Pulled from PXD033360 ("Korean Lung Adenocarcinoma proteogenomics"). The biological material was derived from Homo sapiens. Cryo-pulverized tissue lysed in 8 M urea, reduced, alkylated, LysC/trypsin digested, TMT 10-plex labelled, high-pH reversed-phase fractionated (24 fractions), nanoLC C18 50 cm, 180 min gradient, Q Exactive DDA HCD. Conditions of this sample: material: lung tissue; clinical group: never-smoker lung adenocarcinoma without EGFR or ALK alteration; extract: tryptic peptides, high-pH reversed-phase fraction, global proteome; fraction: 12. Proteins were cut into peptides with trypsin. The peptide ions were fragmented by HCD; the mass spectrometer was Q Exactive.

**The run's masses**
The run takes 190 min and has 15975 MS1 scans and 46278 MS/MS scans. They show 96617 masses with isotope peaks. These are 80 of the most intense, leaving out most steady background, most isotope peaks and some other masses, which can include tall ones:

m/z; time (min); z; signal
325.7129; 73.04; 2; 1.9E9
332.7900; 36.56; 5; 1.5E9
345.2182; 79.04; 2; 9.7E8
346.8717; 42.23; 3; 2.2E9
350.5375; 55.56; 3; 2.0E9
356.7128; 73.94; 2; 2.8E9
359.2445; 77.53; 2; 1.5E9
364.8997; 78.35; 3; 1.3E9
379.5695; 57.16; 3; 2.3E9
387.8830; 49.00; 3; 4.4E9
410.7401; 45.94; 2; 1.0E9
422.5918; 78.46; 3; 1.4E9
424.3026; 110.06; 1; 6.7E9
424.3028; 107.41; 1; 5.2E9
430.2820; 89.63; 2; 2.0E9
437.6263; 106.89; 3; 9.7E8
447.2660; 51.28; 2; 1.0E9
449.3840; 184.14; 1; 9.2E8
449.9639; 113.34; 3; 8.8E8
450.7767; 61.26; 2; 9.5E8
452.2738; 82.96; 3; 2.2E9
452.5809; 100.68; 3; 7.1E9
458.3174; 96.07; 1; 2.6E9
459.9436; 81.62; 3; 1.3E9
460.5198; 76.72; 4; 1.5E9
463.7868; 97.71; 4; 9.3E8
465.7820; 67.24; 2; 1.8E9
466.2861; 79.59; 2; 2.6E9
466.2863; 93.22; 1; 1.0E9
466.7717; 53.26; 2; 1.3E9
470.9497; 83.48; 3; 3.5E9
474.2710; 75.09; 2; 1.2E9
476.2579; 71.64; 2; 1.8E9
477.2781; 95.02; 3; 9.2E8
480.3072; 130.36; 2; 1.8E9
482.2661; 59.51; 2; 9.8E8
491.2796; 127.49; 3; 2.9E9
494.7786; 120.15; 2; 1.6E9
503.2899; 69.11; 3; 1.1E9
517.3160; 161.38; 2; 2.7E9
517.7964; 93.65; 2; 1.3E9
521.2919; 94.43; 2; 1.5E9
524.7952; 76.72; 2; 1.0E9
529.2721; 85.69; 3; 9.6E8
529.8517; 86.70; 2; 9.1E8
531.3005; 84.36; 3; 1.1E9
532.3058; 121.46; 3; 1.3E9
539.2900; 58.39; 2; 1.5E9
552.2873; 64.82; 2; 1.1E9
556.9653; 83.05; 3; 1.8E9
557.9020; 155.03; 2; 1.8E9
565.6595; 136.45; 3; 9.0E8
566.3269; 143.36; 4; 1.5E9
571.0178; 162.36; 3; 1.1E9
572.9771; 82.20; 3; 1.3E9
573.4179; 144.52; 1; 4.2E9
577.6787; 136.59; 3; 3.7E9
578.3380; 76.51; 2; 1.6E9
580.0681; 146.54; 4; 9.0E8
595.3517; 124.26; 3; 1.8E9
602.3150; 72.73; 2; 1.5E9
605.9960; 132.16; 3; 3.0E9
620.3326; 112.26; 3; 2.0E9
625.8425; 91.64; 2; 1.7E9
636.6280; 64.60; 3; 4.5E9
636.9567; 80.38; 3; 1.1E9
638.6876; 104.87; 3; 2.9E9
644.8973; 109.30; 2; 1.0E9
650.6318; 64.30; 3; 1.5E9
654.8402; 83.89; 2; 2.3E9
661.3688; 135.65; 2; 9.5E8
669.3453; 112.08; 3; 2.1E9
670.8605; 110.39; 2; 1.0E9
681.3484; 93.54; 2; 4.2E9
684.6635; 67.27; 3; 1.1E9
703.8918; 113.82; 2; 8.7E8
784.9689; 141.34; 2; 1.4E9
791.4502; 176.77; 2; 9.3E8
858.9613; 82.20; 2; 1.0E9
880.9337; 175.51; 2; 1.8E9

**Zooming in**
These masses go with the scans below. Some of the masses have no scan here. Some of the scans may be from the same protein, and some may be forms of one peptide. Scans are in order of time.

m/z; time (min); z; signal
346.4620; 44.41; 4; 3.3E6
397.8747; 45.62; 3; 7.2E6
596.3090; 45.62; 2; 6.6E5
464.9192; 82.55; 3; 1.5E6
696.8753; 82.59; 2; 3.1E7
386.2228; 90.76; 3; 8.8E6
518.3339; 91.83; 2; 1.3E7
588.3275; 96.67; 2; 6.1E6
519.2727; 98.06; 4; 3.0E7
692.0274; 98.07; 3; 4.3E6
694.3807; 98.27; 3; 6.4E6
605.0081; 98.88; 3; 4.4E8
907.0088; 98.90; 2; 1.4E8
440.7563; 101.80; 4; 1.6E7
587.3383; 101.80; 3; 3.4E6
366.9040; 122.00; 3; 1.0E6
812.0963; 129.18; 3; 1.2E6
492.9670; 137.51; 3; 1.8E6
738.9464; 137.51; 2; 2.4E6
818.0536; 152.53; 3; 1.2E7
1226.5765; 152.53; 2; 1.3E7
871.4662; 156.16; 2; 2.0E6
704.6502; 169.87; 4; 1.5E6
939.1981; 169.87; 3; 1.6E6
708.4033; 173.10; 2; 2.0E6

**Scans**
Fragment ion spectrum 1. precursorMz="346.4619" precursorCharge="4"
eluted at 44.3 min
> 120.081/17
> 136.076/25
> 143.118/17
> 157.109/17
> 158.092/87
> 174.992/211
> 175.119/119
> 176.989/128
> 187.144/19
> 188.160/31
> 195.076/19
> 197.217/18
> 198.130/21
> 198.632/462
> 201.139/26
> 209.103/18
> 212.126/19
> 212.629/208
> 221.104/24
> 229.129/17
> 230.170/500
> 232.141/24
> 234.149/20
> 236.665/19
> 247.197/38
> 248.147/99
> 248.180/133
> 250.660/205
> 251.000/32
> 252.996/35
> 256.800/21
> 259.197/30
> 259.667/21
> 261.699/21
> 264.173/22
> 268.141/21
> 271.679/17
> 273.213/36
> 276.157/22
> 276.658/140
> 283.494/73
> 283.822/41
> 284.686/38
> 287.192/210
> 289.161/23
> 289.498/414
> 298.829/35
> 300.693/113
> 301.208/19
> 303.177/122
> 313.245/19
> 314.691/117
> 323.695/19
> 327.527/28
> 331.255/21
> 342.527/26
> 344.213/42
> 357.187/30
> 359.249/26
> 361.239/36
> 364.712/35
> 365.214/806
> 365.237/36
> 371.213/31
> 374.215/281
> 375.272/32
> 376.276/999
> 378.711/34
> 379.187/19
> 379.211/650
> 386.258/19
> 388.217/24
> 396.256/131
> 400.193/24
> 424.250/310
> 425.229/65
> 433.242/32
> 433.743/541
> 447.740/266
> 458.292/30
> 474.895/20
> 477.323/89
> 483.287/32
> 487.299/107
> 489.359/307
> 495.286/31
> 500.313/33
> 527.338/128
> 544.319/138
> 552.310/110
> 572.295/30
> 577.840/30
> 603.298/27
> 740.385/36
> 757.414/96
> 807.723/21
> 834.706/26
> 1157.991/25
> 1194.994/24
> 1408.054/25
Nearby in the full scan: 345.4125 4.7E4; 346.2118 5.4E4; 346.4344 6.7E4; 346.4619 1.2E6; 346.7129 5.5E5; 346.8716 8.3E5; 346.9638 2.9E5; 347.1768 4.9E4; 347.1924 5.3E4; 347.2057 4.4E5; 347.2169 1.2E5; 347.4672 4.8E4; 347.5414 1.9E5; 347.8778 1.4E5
Proposed peptides: {"(tmt)-NRQEHLK(tmt)": 0.99}
Protein: Beta-1,4-galactosyltransferase 1 (B4GALT1, P15291)
Matched peaks: y1 376.276; b4^2 379.211; cleaved tag 230.170; y2 489.359; b5^2 447.740; b2^2 250.660; b3^2 314.691; b4 757.414; b1 344.213; b4-NH3 740.385; b5^3 298.829; b2 500.313; b2-NH3 483.287; y1-NH3 359.249

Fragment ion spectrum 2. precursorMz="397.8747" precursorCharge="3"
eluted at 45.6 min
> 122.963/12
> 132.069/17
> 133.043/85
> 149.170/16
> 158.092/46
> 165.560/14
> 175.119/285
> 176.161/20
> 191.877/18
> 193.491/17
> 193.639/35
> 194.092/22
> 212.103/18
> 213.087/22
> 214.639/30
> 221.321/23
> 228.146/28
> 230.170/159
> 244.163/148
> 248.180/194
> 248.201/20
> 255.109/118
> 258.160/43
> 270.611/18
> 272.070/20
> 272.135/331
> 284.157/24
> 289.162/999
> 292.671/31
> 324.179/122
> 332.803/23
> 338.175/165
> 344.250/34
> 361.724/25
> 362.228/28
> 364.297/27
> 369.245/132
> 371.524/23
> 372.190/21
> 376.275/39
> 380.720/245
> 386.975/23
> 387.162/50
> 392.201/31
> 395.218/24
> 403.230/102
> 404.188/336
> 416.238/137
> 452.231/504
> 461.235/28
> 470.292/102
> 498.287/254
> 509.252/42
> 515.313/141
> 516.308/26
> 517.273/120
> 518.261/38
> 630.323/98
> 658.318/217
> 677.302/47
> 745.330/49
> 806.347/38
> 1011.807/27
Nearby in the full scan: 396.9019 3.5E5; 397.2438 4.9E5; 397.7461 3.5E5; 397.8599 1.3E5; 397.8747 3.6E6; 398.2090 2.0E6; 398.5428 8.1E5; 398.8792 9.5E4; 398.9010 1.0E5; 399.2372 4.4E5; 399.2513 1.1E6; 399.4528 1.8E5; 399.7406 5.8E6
Proposed peptides: {"(tmt)-REC(cam)LDNR": 0.99}
Protein: Osteoclast-stimulating factor 1 (OSTF1, Q92882)
Matched peaks: y2 289.162; b5^2 452.231; y3 404.188; y2-NH3 272.135; y1 175.119; b2-NH3 498.287; b3-NH3 658.318; b3^2 338.175; cleaved tag 230.170; b2 515.313; y4 517.273; immonium C(cam) 133.043; y3-NH3 387.162; y5 677.302; y1-NH3 158.092; b2^2 258.160; b6^2 509.252; y6 806.347; b1^2 193.639; prec-NH3^3 392.201

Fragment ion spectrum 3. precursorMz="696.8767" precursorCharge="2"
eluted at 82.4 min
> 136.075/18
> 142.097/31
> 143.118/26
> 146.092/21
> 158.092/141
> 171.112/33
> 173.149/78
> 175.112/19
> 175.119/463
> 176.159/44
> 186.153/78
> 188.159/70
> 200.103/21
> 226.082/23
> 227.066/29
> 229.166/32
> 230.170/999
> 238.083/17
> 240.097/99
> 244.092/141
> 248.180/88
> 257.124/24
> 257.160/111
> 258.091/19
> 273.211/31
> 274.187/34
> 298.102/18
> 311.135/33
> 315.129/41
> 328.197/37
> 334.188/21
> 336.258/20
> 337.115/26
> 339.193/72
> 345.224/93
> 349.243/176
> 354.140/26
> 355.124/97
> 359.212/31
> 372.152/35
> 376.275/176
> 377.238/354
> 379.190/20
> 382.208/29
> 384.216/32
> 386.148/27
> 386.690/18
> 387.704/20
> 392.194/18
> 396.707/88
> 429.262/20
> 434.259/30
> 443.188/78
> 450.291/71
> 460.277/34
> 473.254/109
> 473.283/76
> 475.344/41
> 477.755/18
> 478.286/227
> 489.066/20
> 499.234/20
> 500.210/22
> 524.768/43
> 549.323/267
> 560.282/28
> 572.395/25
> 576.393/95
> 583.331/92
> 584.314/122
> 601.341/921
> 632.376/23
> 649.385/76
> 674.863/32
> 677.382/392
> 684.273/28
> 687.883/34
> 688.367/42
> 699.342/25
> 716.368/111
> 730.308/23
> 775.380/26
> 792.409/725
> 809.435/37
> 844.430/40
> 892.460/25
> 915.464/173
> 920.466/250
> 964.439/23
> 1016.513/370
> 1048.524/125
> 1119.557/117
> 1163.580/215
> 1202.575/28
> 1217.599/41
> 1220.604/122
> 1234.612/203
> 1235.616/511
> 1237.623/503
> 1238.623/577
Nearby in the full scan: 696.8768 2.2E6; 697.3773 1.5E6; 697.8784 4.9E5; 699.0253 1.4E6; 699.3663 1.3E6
Proposed peptides: {"(tmt)-FTAQDQQAVR": 0.99}
Protein: GTPase IMAP family member 1 (GIMAP1, Q8WWP7)
Matched peaks: cleaved tag 230.170; y5 601.341; b5 792.409; y1 175.119; b4 677.382; y9 1016.513; b1 377.238; b3 549.323; b6 920.466; b2 478.286; a1 349.243; y8 915.464; internal-QD 244.092; y1-NH3 158.092; b7 1048.524; y5-NH3 584.314; b8 1119.557; y2-NH3 257.160; y6 716.368; y3 345.224; internal-AQDQ 443.188; y4 473.283; a4 649.385; a2 450.291; prec-NH3^2 688.367; internal-AQD 315.129; y7 844.430; y3-NH3 328.197; internal-QDQ 372.152; b2-H2O 460.277; y2 274.187; internal-AV 171.112; internal-AV-CO 143.118; b5-NH3 775.380; y6-NH3 699.342; internal-QQ 257.124; internal-QDQQ 500.210; internal-AQ 200.103

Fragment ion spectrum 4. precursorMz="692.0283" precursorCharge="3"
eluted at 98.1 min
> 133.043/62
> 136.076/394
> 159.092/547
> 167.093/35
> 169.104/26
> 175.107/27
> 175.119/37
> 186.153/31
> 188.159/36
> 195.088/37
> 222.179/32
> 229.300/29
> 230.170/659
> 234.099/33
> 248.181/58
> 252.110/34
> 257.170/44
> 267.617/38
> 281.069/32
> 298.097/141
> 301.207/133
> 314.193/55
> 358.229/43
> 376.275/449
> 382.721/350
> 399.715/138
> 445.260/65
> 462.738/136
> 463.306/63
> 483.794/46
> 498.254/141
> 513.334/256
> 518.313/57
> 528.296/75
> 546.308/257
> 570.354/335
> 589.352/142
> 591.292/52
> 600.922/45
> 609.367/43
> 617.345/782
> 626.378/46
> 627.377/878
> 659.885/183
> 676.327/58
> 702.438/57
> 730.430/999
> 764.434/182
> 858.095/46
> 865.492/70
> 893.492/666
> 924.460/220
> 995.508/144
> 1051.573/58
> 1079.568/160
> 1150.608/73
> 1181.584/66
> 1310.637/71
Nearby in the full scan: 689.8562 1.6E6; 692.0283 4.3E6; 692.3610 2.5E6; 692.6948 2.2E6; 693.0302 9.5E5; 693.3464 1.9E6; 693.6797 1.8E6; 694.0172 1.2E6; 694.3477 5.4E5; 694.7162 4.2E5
Proposed peptides: {"(tmt)-AGSTALYWAC(cam)HGGHK(tmt)": 0.99}
Protein: Osteoclast-stimulating factor 1 (OSTF1, Q92882)
Matched peaks: b6 730.430; y4 627.377; b5 617.345; b7 893.492; cleaved tag 230.170; immonium W 159.092; y1 376.275; immonium Y 136.076; y5^2 382.721; y3 570.354; b4 546.308; y2 513.334; y6 924.460; y5 764.434; b8 1079.568; y7 995.508; a5 589.352; y7^2 498.254; internal-C(cam)H 298.097; y6^2 462.738; b1 301.207; b4-H2O 528.296; b9 1150.608; b10 1310.637; a7 865.492; y8 1181.584; b3 445.260; immonium C(cam) 133.043; a8 1051.573; a4 518.313; a6 702.438; y4^2 314.193; y8^2 591.292; y2^2 257.170; y4-H2O 609.367; b2 358.229; internal-HG 195.088; internal-HG-CO 167.093; internal-HGG 252.110

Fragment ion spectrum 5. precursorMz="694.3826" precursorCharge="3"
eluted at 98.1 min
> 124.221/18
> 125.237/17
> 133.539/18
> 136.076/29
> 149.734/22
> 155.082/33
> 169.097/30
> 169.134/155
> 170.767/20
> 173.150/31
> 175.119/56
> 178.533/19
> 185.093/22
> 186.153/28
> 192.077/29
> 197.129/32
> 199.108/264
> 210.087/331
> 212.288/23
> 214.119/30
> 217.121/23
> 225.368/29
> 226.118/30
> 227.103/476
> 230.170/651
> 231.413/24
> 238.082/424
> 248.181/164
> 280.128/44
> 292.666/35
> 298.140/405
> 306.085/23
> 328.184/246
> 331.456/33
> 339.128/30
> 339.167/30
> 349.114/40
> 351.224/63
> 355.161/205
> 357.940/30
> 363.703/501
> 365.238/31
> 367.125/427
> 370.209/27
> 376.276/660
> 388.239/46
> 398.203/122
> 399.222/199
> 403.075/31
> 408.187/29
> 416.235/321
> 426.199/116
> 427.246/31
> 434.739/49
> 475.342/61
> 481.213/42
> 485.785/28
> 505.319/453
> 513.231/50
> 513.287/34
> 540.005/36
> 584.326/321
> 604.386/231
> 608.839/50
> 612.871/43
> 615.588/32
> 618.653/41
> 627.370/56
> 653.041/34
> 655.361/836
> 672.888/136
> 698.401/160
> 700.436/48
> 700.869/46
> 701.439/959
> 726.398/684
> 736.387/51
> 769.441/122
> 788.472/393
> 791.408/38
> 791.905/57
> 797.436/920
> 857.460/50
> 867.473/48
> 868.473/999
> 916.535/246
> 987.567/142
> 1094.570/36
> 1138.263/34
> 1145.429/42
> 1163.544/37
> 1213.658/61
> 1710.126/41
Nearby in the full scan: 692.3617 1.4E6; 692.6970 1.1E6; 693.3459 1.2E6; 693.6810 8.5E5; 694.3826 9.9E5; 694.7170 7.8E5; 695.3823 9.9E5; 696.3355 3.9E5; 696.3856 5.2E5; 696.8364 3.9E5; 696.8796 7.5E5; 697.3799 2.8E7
Proposed peptides: {"(tmt)-GEPAAAAAPEAGASPVEK(tmt)": 0.99}
Protein: Myristoylated alanine-rich C-kinase substrate (MARCKS, P29966)
Matched peaks: b8 868.473; y4 701.439; b7 797.436; b5 655.361; b6 726.398; y1 376.276; cleaved tag 230.170; internal-EP 227.103; y2 505.319; internal-EPA 298.140; y5 788.472; b2 416.235; b4 584.326; internal-EP-CO 199.108; y7 916.535; y3 604.386; internal-PEAG 355.161; a6 698.401; internal-PV-CO 169.134; y8 987.567; a7 769.441; internal-PEAGA 426.199; y4^2 351.224; y10 1213.658; a5 627.370; internal-PEAGAS 513.231; a2 388.239; internal-EPA-H2O 280.128; b10 1094.570; b3 513.287; internal-PV 197.129; internal-AAA 214.119; internal-PA 169.097; internal-SP 185.093

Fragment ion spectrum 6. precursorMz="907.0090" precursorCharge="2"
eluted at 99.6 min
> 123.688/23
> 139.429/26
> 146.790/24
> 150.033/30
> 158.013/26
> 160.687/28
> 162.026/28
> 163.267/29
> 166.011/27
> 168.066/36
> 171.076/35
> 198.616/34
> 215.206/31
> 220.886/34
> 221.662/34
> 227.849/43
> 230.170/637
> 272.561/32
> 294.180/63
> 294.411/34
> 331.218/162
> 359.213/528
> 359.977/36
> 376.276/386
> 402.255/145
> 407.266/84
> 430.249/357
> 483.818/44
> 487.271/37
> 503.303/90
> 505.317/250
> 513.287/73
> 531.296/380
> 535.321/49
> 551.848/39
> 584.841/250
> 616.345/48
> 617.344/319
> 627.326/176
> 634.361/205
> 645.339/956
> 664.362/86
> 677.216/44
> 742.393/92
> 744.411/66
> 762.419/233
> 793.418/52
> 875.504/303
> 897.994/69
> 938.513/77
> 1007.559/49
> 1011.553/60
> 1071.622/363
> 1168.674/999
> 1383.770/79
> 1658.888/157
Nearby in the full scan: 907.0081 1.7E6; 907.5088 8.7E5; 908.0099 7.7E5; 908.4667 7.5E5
Proposed peptides: {"(tmt)-EATNPPVIQEEK(tmt)": 0.99}
Protein: Protein disulfide-isomerase A3 (PDIA3, P30101)
Matched peaks: y8 1168.674; b4 645.339; cleaved tag 230.170; b1 359.213; y1 376.276; b3 531.296; y7 1071.622; b2 430.249; a4 617.344; y5 875.504; y2 505.317; y8^2 584.841; y4 762.419; y3 634.361; b4-H2O 627.326; a1 331.218; a2 402.255; b5 742.393; a3 503.303; internal-PPVIQE 664.362; internal-PPVI 407.266; y10 1383.770; b7 938.513; b3-H2O 513.287; prec-H2O^2 897.994; y4-H2O 744.411; internal-PPV 294.180; internal-PPVIQ 535.321; y3-H2O 616.345

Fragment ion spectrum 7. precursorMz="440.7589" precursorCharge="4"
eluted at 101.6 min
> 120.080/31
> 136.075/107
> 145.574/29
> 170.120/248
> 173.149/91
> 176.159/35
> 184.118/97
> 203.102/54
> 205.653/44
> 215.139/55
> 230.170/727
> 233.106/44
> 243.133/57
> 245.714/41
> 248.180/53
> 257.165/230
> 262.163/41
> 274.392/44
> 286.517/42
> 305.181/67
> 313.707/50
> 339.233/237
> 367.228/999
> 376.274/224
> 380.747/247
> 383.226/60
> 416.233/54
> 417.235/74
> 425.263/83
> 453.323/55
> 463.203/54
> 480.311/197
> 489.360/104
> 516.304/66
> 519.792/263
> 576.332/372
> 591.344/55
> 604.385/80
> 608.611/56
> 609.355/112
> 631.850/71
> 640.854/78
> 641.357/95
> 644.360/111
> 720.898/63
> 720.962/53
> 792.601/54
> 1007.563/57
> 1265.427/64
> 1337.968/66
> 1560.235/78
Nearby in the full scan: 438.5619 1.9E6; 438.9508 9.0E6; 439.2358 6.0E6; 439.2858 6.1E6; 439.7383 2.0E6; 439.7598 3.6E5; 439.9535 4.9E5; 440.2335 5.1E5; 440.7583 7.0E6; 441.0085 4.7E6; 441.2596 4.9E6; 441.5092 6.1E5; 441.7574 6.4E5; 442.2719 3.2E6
Proposed peptides: {"(tmt)-HLELYDRDLK(tmt)": 0.99}
Protein: U3 small nucleolar RNA-associated protein 15 homolog (UTP15, Q8TED0)
Matched peaks: b1 367.228; cleaved tag 230.170; y7^2 576.332; y6^2 519.792; y4^2 380.747; a1 339.233; y1 376.274; b2 480.311; b3 609.355; immonium Y 136.075; y2 489.360; b1^2 184.118; y8^2 13C 641.357; y3 604.385; y8^2 640.854; y8-H2O^2 631.850; b3^2 305.181; internal-LE 243.133; b3-H2O 591.344; internal-LE-CO 215.139

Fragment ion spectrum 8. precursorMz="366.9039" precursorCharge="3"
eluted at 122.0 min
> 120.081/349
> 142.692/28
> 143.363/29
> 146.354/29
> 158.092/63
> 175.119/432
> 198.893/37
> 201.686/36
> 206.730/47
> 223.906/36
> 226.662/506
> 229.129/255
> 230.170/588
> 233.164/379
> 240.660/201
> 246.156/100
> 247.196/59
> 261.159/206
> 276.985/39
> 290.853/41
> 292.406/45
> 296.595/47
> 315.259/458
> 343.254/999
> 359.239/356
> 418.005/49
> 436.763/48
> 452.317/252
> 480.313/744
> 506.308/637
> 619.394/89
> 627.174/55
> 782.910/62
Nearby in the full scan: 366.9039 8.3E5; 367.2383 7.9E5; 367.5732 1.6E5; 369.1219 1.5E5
Proposed peptides: {"(tmt)-LHLFLAR": 0.99}
Protein: Paraneoplastic antigen Ma1 (PNMA1, Q8ND90)
Matched peaks: b1 343.254; b2 480.313; y4 506.308; cleaved tag 230.170; a1 315.259; y1 175.119; internal-LF-CO 233.164; y3 359.239; immonium F 120.081; y2-NH3 229.129; a2 452.317; internal-LF 261.159; b2^2 240.660; y2 246.156; y5 619.394; y1-NH3 158.092

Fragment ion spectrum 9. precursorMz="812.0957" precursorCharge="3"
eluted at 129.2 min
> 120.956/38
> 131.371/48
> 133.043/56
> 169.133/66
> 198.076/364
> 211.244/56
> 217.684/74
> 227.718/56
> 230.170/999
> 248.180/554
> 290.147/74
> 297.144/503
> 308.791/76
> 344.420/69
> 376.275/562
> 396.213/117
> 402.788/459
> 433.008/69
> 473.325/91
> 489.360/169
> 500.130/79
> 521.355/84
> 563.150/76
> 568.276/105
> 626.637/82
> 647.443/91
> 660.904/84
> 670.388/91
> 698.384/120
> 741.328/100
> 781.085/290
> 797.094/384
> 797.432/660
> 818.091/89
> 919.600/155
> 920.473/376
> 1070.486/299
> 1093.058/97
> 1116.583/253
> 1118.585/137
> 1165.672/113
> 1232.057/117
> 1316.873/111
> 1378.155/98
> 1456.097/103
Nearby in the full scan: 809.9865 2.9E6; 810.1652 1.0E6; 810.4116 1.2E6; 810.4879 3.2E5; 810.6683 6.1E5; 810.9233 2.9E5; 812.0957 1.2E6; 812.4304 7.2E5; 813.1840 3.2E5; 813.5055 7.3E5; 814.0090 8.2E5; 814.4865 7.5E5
Proposed peptides: none found

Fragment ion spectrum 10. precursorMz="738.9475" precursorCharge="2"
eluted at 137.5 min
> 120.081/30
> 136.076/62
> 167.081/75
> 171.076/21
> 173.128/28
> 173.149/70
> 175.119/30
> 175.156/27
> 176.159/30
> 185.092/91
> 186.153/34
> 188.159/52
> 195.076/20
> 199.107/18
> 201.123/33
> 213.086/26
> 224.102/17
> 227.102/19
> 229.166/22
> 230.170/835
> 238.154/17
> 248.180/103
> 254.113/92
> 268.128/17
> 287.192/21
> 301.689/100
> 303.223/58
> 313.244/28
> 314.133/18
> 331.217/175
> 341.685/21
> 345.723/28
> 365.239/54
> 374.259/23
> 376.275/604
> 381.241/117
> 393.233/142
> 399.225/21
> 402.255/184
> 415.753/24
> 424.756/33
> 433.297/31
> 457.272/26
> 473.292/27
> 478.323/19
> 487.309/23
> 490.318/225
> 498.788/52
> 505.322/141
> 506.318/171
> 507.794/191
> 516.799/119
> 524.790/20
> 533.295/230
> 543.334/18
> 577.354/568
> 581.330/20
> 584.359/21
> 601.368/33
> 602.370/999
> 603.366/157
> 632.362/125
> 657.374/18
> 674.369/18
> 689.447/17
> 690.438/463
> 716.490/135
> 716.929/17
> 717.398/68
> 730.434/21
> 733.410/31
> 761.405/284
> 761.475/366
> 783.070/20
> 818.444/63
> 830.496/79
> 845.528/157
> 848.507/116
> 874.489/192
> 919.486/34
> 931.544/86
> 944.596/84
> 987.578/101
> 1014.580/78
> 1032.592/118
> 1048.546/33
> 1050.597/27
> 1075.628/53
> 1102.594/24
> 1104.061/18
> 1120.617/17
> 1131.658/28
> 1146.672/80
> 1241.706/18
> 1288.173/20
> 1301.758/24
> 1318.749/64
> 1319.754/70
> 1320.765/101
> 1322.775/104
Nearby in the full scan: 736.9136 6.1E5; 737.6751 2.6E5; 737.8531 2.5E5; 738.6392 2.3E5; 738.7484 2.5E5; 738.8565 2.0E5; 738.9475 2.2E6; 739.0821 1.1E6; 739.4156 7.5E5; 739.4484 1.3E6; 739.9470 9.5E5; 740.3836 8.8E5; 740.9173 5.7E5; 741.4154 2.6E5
Proposed peptides: {"(tmt)-TAMVELINK(tmt)": 0.99}
Protein: Conserved oligomeric Golgi complex subunit 2 (COG2, Q14746)
Matched peaks: cleaved tag 230.170; y1 376.275; b5 761.405; b3 533.295; y2 490.318; b6 874.489; b2 402.255; b1 331.217; y5 845.528; y4 716.490; b4 632.362; b7 987.578; y6 944.596; y8 1146.672; a1 303.223; y7 1075.628; a5 733.410; y2-NH3 473.292; a2 374.259; prec-NH3^2 730.434

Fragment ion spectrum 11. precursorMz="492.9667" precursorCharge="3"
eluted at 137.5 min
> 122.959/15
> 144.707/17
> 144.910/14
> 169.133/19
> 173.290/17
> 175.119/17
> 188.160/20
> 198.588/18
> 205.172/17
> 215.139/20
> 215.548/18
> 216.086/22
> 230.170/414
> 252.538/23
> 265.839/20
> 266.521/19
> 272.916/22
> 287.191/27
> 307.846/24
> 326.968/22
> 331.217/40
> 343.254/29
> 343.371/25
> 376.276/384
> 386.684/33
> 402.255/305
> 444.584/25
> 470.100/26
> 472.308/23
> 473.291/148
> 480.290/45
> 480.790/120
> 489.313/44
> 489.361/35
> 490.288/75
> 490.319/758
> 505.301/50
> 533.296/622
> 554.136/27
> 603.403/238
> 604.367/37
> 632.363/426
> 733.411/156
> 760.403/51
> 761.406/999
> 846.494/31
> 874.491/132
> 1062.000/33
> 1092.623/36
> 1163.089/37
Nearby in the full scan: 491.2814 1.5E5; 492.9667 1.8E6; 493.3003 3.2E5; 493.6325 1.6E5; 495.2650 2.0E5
The same neutral mass as scan 10, in a different charge state and at about the same time. The peaks in common include that scan's b1, b2, b3, b4, b5, b6, y1 and y2.
Proposed peptides: {"(tmt)-TAMVELINK(tmt)": 0.99}
Protein: Conserved oligomeric Golgi complex subunit 2 (COG2, Q14746)
Matched peaks: b5 761.406; y2 490.319; b3 533.296; b4 632.363; cleaved tag 230.170; y1 376.276; b2 402.255; y3 603.403; a5 733.411; y2-NH3 473.291; b6 874.491; a3 505.301; b1 331.217; a4 604.367; a6 846.494; y2-H2O 472.308

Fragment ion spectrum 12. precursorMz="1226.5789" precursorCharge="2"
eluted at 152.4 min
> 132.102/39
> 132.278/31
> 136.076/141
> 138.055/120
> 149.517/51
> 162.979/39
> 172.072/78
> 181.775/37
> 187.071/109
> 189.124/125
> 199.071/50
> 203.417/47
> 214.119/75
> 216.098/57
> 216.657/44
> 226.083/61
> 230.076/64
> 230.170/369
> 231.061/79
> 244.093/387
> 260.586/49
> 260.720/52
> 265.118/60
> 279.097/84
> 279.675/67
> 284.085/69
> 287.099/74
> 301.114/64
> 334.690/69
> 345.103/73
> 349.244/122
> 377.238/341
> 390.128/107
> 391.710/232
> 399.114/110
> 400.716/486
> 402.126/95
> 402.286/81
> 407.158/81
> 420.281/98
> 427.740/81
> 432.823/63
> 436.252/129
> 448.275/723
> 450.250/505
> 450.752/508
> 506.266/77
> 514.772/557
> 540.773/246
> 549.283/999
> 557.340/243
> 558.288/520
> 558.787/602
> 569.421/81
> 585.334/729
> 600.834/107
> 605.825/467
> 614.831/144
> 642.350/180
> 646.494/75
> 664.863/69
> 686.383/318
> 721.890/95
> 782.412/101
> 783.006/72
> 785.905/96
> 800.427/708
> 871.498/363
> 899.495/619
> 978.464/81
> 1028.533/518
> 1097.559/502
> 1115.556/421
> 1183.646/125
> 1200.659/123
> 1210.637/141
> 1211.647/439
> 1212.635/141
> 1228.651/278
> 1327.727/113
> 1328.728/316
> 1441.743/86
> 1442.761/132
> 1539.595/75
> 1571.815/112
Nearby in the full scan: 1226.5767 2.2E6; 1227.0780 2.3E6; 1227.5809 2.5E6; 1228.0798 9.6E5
Proposed peptides: {"(tmt)-FAHTNVESLVNEYDDNGEGI": 0.99}
Protein: Protein disulfide-isomerase A3 (PDIA3, P30101)
Matched peaks: b3 585.334; b2 448.275; b5 800.427; b6 899.495; b7 1028.533; b8-H2O 1097.559; b8 1115.556; internal-GEG 244.093; cleaved tag 230.170; a6 871.498; b1 377.238; b4 686.383; b9 1228.651; a3 557.340; b9-H2O 1210.637; immonium Y 136.076; y2 189.124; a9 1200.659; a1 349.244; b10 1327.727; b5-H2O 782.412; a2 420.281; b12^2 785.905; internal-DDNG 402.126; internal-NEY 407.158; internal-DNG 287.099; internal-DDN 345.103; internal-NGE 301.114; internal-GEG-H2O 226.083; y1 132.102

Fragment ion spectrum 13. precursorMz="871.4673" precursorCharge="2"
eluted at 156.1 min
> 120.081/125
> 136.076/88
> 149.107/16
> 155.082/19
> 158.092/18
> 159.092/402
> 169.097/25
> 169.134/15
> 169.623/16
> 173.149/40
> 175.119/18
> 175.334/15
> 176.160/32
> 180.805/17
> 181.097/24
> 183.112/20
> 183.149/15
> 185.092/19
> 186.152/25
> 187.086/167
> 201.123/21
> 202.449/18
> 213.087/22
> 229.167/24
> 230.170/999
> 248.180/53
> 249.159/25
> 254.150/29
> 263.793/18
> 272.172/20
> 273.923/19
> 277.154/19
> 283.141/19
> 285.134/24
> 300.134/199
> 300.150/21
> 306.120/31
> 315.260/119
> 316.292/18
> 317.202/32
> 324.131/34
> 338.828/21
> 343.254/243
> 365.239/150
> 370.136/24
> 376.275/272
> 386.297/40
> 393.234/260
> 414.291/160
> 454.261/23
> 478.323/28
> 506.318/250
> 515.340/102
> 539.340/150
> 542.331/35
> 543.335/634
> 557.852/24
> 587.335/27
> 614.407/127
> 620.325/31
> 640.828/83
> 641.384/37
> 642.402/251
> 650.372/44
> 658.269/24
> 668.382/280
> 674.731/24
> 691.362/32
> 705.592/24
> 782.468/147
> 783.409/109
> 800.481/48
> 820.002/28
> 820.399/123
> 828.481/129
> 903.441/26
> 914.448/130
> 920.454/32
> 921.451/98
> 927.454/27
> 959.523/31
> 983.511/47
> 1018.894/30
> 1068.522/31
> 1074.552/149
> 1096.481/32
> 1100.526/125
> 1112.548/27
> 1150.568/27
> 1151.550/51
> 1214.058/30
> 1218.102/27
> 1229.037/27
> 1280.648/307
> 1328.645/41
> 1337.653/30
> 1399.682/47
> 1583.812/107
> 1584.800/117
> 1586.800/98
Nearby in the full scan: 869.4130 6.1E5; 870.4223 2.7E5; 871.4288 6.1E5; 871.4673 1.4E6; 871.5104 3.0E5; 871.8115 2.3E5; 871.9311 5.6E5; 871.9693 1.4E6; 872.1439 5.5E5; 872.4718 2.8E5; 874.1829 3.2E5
Proposed peptides: {"(tmt)-LAEVWMDEYK(tmt)": 0.99}
Protein: Polypeptide N-acetylgalactosaminyltransferase 3 (GALNT3, Q14435)
Matched peaks: cleaved tag 230.170; b3 543.335; immonium W 159.092; y3 668.382; y1 376.275; b4 642.402; b1 343.254; b2 414.291; y2 539.340; b7 1074.552; y5 914.448; b5 828.481; a4 614.407; y6 1100.526; a1 315.260; y4 783.409; a3 515.340; immonium Y 136.076; a5 800.481; y9 1399.682; y3-H2O 650.372; y8 1328.645; a2 386.297; b6 959.523

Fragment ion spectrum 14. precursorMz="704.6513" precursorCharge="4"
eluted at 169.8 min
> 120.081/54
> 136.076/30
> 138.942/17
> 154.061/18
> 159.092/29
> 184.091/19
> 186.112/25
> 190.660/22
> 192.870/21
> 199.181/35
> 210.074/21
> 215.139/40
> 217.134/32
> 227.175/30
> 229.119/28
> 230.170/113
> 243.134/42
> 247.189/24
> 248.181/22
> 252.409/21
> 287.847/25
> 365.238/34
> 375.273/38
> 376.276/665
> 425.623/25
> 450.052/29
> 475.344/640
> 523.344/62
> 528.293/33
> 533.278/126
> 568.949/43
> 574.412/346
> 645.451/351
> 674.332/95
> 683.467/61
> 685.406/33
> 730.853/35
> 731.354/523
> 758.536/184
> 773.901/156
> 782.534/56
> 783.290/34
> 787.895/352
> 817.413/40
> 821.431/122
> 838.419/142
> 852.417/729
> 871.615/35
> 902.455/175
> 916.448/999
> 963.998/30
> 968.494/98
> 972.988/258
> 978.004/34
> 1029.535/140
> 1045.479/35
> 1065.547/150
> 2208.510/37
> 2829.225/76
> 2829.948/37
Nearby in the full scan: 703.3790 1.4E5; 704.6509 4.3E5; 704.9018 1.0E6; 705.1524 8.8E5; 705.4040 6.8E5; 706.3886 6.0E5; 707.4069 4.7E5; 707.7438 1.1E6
Proposed peptides: {"(tmt)-EETIDRETSGNLEQLLLAVVK(tmt)": 0.99}
Protein: Annexin A5 (ANXA5, P08758)
Matched peaks: b14^2 916.448; b13^2 852.417; y1 376.276; y2 475.344; b11^2 731.354; b12^2 787.895; y4 645.451; y3 574.412; b15^2 972.988; y5 758.536; b16^2 1029.535; cleaved tag 230.170; b10^2 674.332; internal-LE 243.134; b5 817.413; internal-TI 215.139; internal-LL-CO 199.181; y6 871.615; internal-LL 227.175; internal-ID 229.119

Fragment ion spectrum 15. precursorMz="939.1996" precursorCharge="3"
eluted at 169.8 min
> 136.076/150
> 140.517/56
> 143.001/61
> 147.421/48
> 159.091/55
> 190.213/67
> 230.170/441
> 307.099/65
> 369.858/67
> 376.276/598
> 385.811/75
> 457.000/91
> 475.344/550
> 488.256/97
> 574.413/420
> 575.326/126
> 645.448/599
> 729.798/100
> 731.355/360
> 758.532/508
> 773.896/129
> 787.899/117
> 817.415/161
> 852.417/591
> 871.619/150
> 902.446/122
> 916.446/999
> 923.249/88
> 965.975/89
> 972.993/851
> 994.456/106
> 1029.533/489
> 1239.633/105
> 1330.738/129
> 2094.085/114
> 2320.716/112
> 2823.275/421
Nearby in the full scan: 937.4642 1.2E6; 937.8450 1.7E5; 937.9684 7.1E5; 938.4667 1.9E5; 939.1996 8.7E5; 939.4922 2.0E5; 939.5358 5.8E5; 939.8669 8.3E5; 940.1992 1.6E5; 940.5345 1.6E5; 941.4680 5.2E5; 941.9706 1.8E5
Same neutral mass as scan 14, in a different charge state and at about the same time. Recurring here: that scan's b15^2, b16^2, y1, y2, y3, y4, y5 and y6.
Proposed peptides: {"(tmt)-EETIDRETSGNLEQLLLAVVK(tmt)": 0.99}
Protein: Annexin A5 (ANXA5, P08758)
Matched peaks: b14^2 916.446; b15^2 972.993; y4 645.448; y1 376.276; b13^2 852.417; y2 475.344; y5 758.532; b16^2 1029.533; cleaved tag 230.170; y3 574.413; b11^2 731.355; b5 817.415; y6 871.619; b12^2 787.899; b2 488.256

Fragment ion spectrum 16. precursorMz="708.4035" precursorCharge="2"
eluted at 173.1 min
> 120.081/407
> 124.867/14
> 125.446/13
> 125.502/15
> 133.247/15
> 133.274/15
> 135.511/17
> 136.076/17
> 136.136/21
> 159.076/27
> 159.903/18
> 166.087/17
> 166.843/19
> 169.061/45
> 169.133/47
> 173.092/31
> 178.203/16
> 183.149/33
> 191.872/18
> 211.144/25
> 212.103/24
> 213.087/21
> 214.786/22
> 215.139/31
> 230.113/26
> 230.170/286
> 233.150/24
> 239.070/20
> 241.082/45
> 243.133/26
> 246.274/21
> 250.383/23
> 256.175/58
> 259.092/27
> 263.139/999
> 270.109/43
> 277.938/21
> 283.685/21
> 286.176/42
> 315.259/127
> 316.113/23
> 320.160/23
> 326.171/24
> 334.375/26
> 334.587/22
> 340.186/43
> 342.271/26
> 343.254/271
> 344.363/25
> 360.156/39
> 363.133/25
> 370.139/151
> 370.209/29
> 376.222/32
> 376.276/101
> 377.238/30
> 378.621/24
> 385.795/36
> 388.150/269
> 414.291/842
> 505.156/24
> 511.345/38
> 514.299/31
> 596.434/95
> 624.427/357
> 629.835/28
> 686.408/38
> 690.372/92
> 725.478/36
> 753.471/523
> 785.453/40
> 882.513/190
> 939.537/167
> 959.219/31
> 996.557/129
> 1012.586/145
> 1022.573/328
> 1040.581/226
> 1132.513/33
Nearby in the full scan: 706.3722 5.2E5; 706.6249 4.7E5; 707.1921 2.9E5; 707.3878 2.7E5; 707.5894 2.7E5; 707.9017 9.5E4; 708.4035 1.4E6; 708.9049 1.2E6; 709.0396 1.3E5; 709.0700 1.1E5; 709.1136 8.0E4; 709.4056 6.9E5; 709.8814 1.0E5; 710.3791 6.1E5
Proposed peptides: {"(tmt)-IAPLEEGTLPF": 0.99}
Protein: Electrogenic aspartate/glutamate antiporter SLC25A13, mitochondrial (SLC25A13, Q9UJS0)
Matched peaks: y2 263.139; b2 414.291; b5 753.471; immonium F 120.081; b4 624.427; b8-H2O 1022.573; cleaved tag 230.170; b1 343.254; b8 1040.581; b6 882.513; b7 939.537; a8 1012.586; a1 315.259; a4 596.434; internal-EE-H2O 241.082; internal-PLE 340.186; b3 511.345; a5 725.478; internal-PL-CO 183.149; y3 376.222; internal-TL 215.139; internal-GT 159.076; internal-EE 259.092; internal-LE 243.133; internal-PL 211.144; internal-EEG 316.113; y1 166.087

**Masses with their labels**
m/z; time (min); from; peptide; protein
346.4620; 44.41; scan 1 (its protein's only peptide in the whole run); (tmt)-NRQEHLK(tmt); B4GALT1 (rests on one peptide)
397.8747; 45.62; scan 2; (tmt)-REC(cam)LDNR; OSTF1
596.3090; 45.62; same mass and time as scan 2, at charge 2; (tmt)-REC(cam)LDNR; OSTF1
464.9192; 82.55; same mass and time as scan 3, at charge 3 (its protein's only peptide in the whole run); (tmt)-FTAQDQQAVR; GIMAP1 (rests on one peptide)
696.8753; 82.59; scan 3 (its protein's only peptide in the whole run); (tmt)-FTAQDQQAVR; GIMAP1 (rests on one peptide)
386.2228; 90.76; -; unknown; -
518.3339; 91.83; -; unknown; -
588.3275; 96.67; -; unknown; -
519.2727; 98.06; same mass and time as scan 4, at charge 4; (tmt)-AGSTALYWAC(cam)HGGHK(tmt); OSTF1
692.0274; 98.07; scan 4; (tmt)-AGSTALYWAC(cam)HGGHK(tmt); OSTF1
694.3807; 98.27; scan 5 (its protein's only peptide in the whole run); (tmt)-GEPAAAAAPEAGASPVEK(tmt); MARCKS (rests on one peptide)
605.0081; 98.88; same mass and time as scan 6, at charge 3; (tmt)-EATNPPVIQEEK(tmt); PDIA3
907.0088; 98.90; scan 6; (tmt)-EATNPPVIQEEK(tmt); PDIA3
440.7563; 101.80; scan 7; (tmt)-HLELYDRDLK(tmt); UTP15
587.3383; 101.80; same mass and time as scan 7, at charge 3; (tmt)-HLELYDRDLK(tmt); UTP15
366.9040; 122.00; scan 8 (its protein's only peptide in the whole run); (tmt)-LHLFLAR; PNMA1 (rests on one peptide)
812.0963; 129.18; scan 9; unknown; -
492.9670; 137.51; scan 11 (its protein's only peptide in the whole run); (tmt)-TAMVELINK(tmt); COG2 (rests on one peptide)
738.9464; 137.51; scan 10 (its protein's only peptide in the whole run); (tmt)-TAMVELINK(tmt); COG2 (rests on one peptide)
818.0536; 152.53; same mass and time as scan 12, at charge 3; (tmt)-FAHTNVESLVNEYDDNGEGI; PDIA3
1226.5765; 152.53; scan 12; (tmt)-FAHTNVESLVNEYDDNGEGI; PDIA3
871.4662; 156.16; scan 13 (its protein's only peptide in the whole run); (tmt)-LAEVWMDEYK(tmt); GALNT3 (rests on one peptide)
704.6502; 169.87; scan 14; (tmt)-EETIDRETSGNLEQLLLAVVK(tmt); ANXA5
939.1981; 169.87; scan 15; (tmt)-EETIDRETSGNLEQLLLAVVK(tmt); ANXA5
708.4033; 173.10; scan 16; (tmt)-IAPLEEGTLPF; SLC25A13

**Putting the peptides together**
- Scans 2 and 4: 2 peptides of Osteoclast-stimulating factor 1 (OSTF1, Q92882). These scans cover residues 90-96 and 105-119 of its 214 residues.
- Scans 6 and 12: 2 peptides of Protein disulfide-isomerase A3 (PDIA3, P30101). These scans cover residues 184-203 and 483-494 of its 505 residues.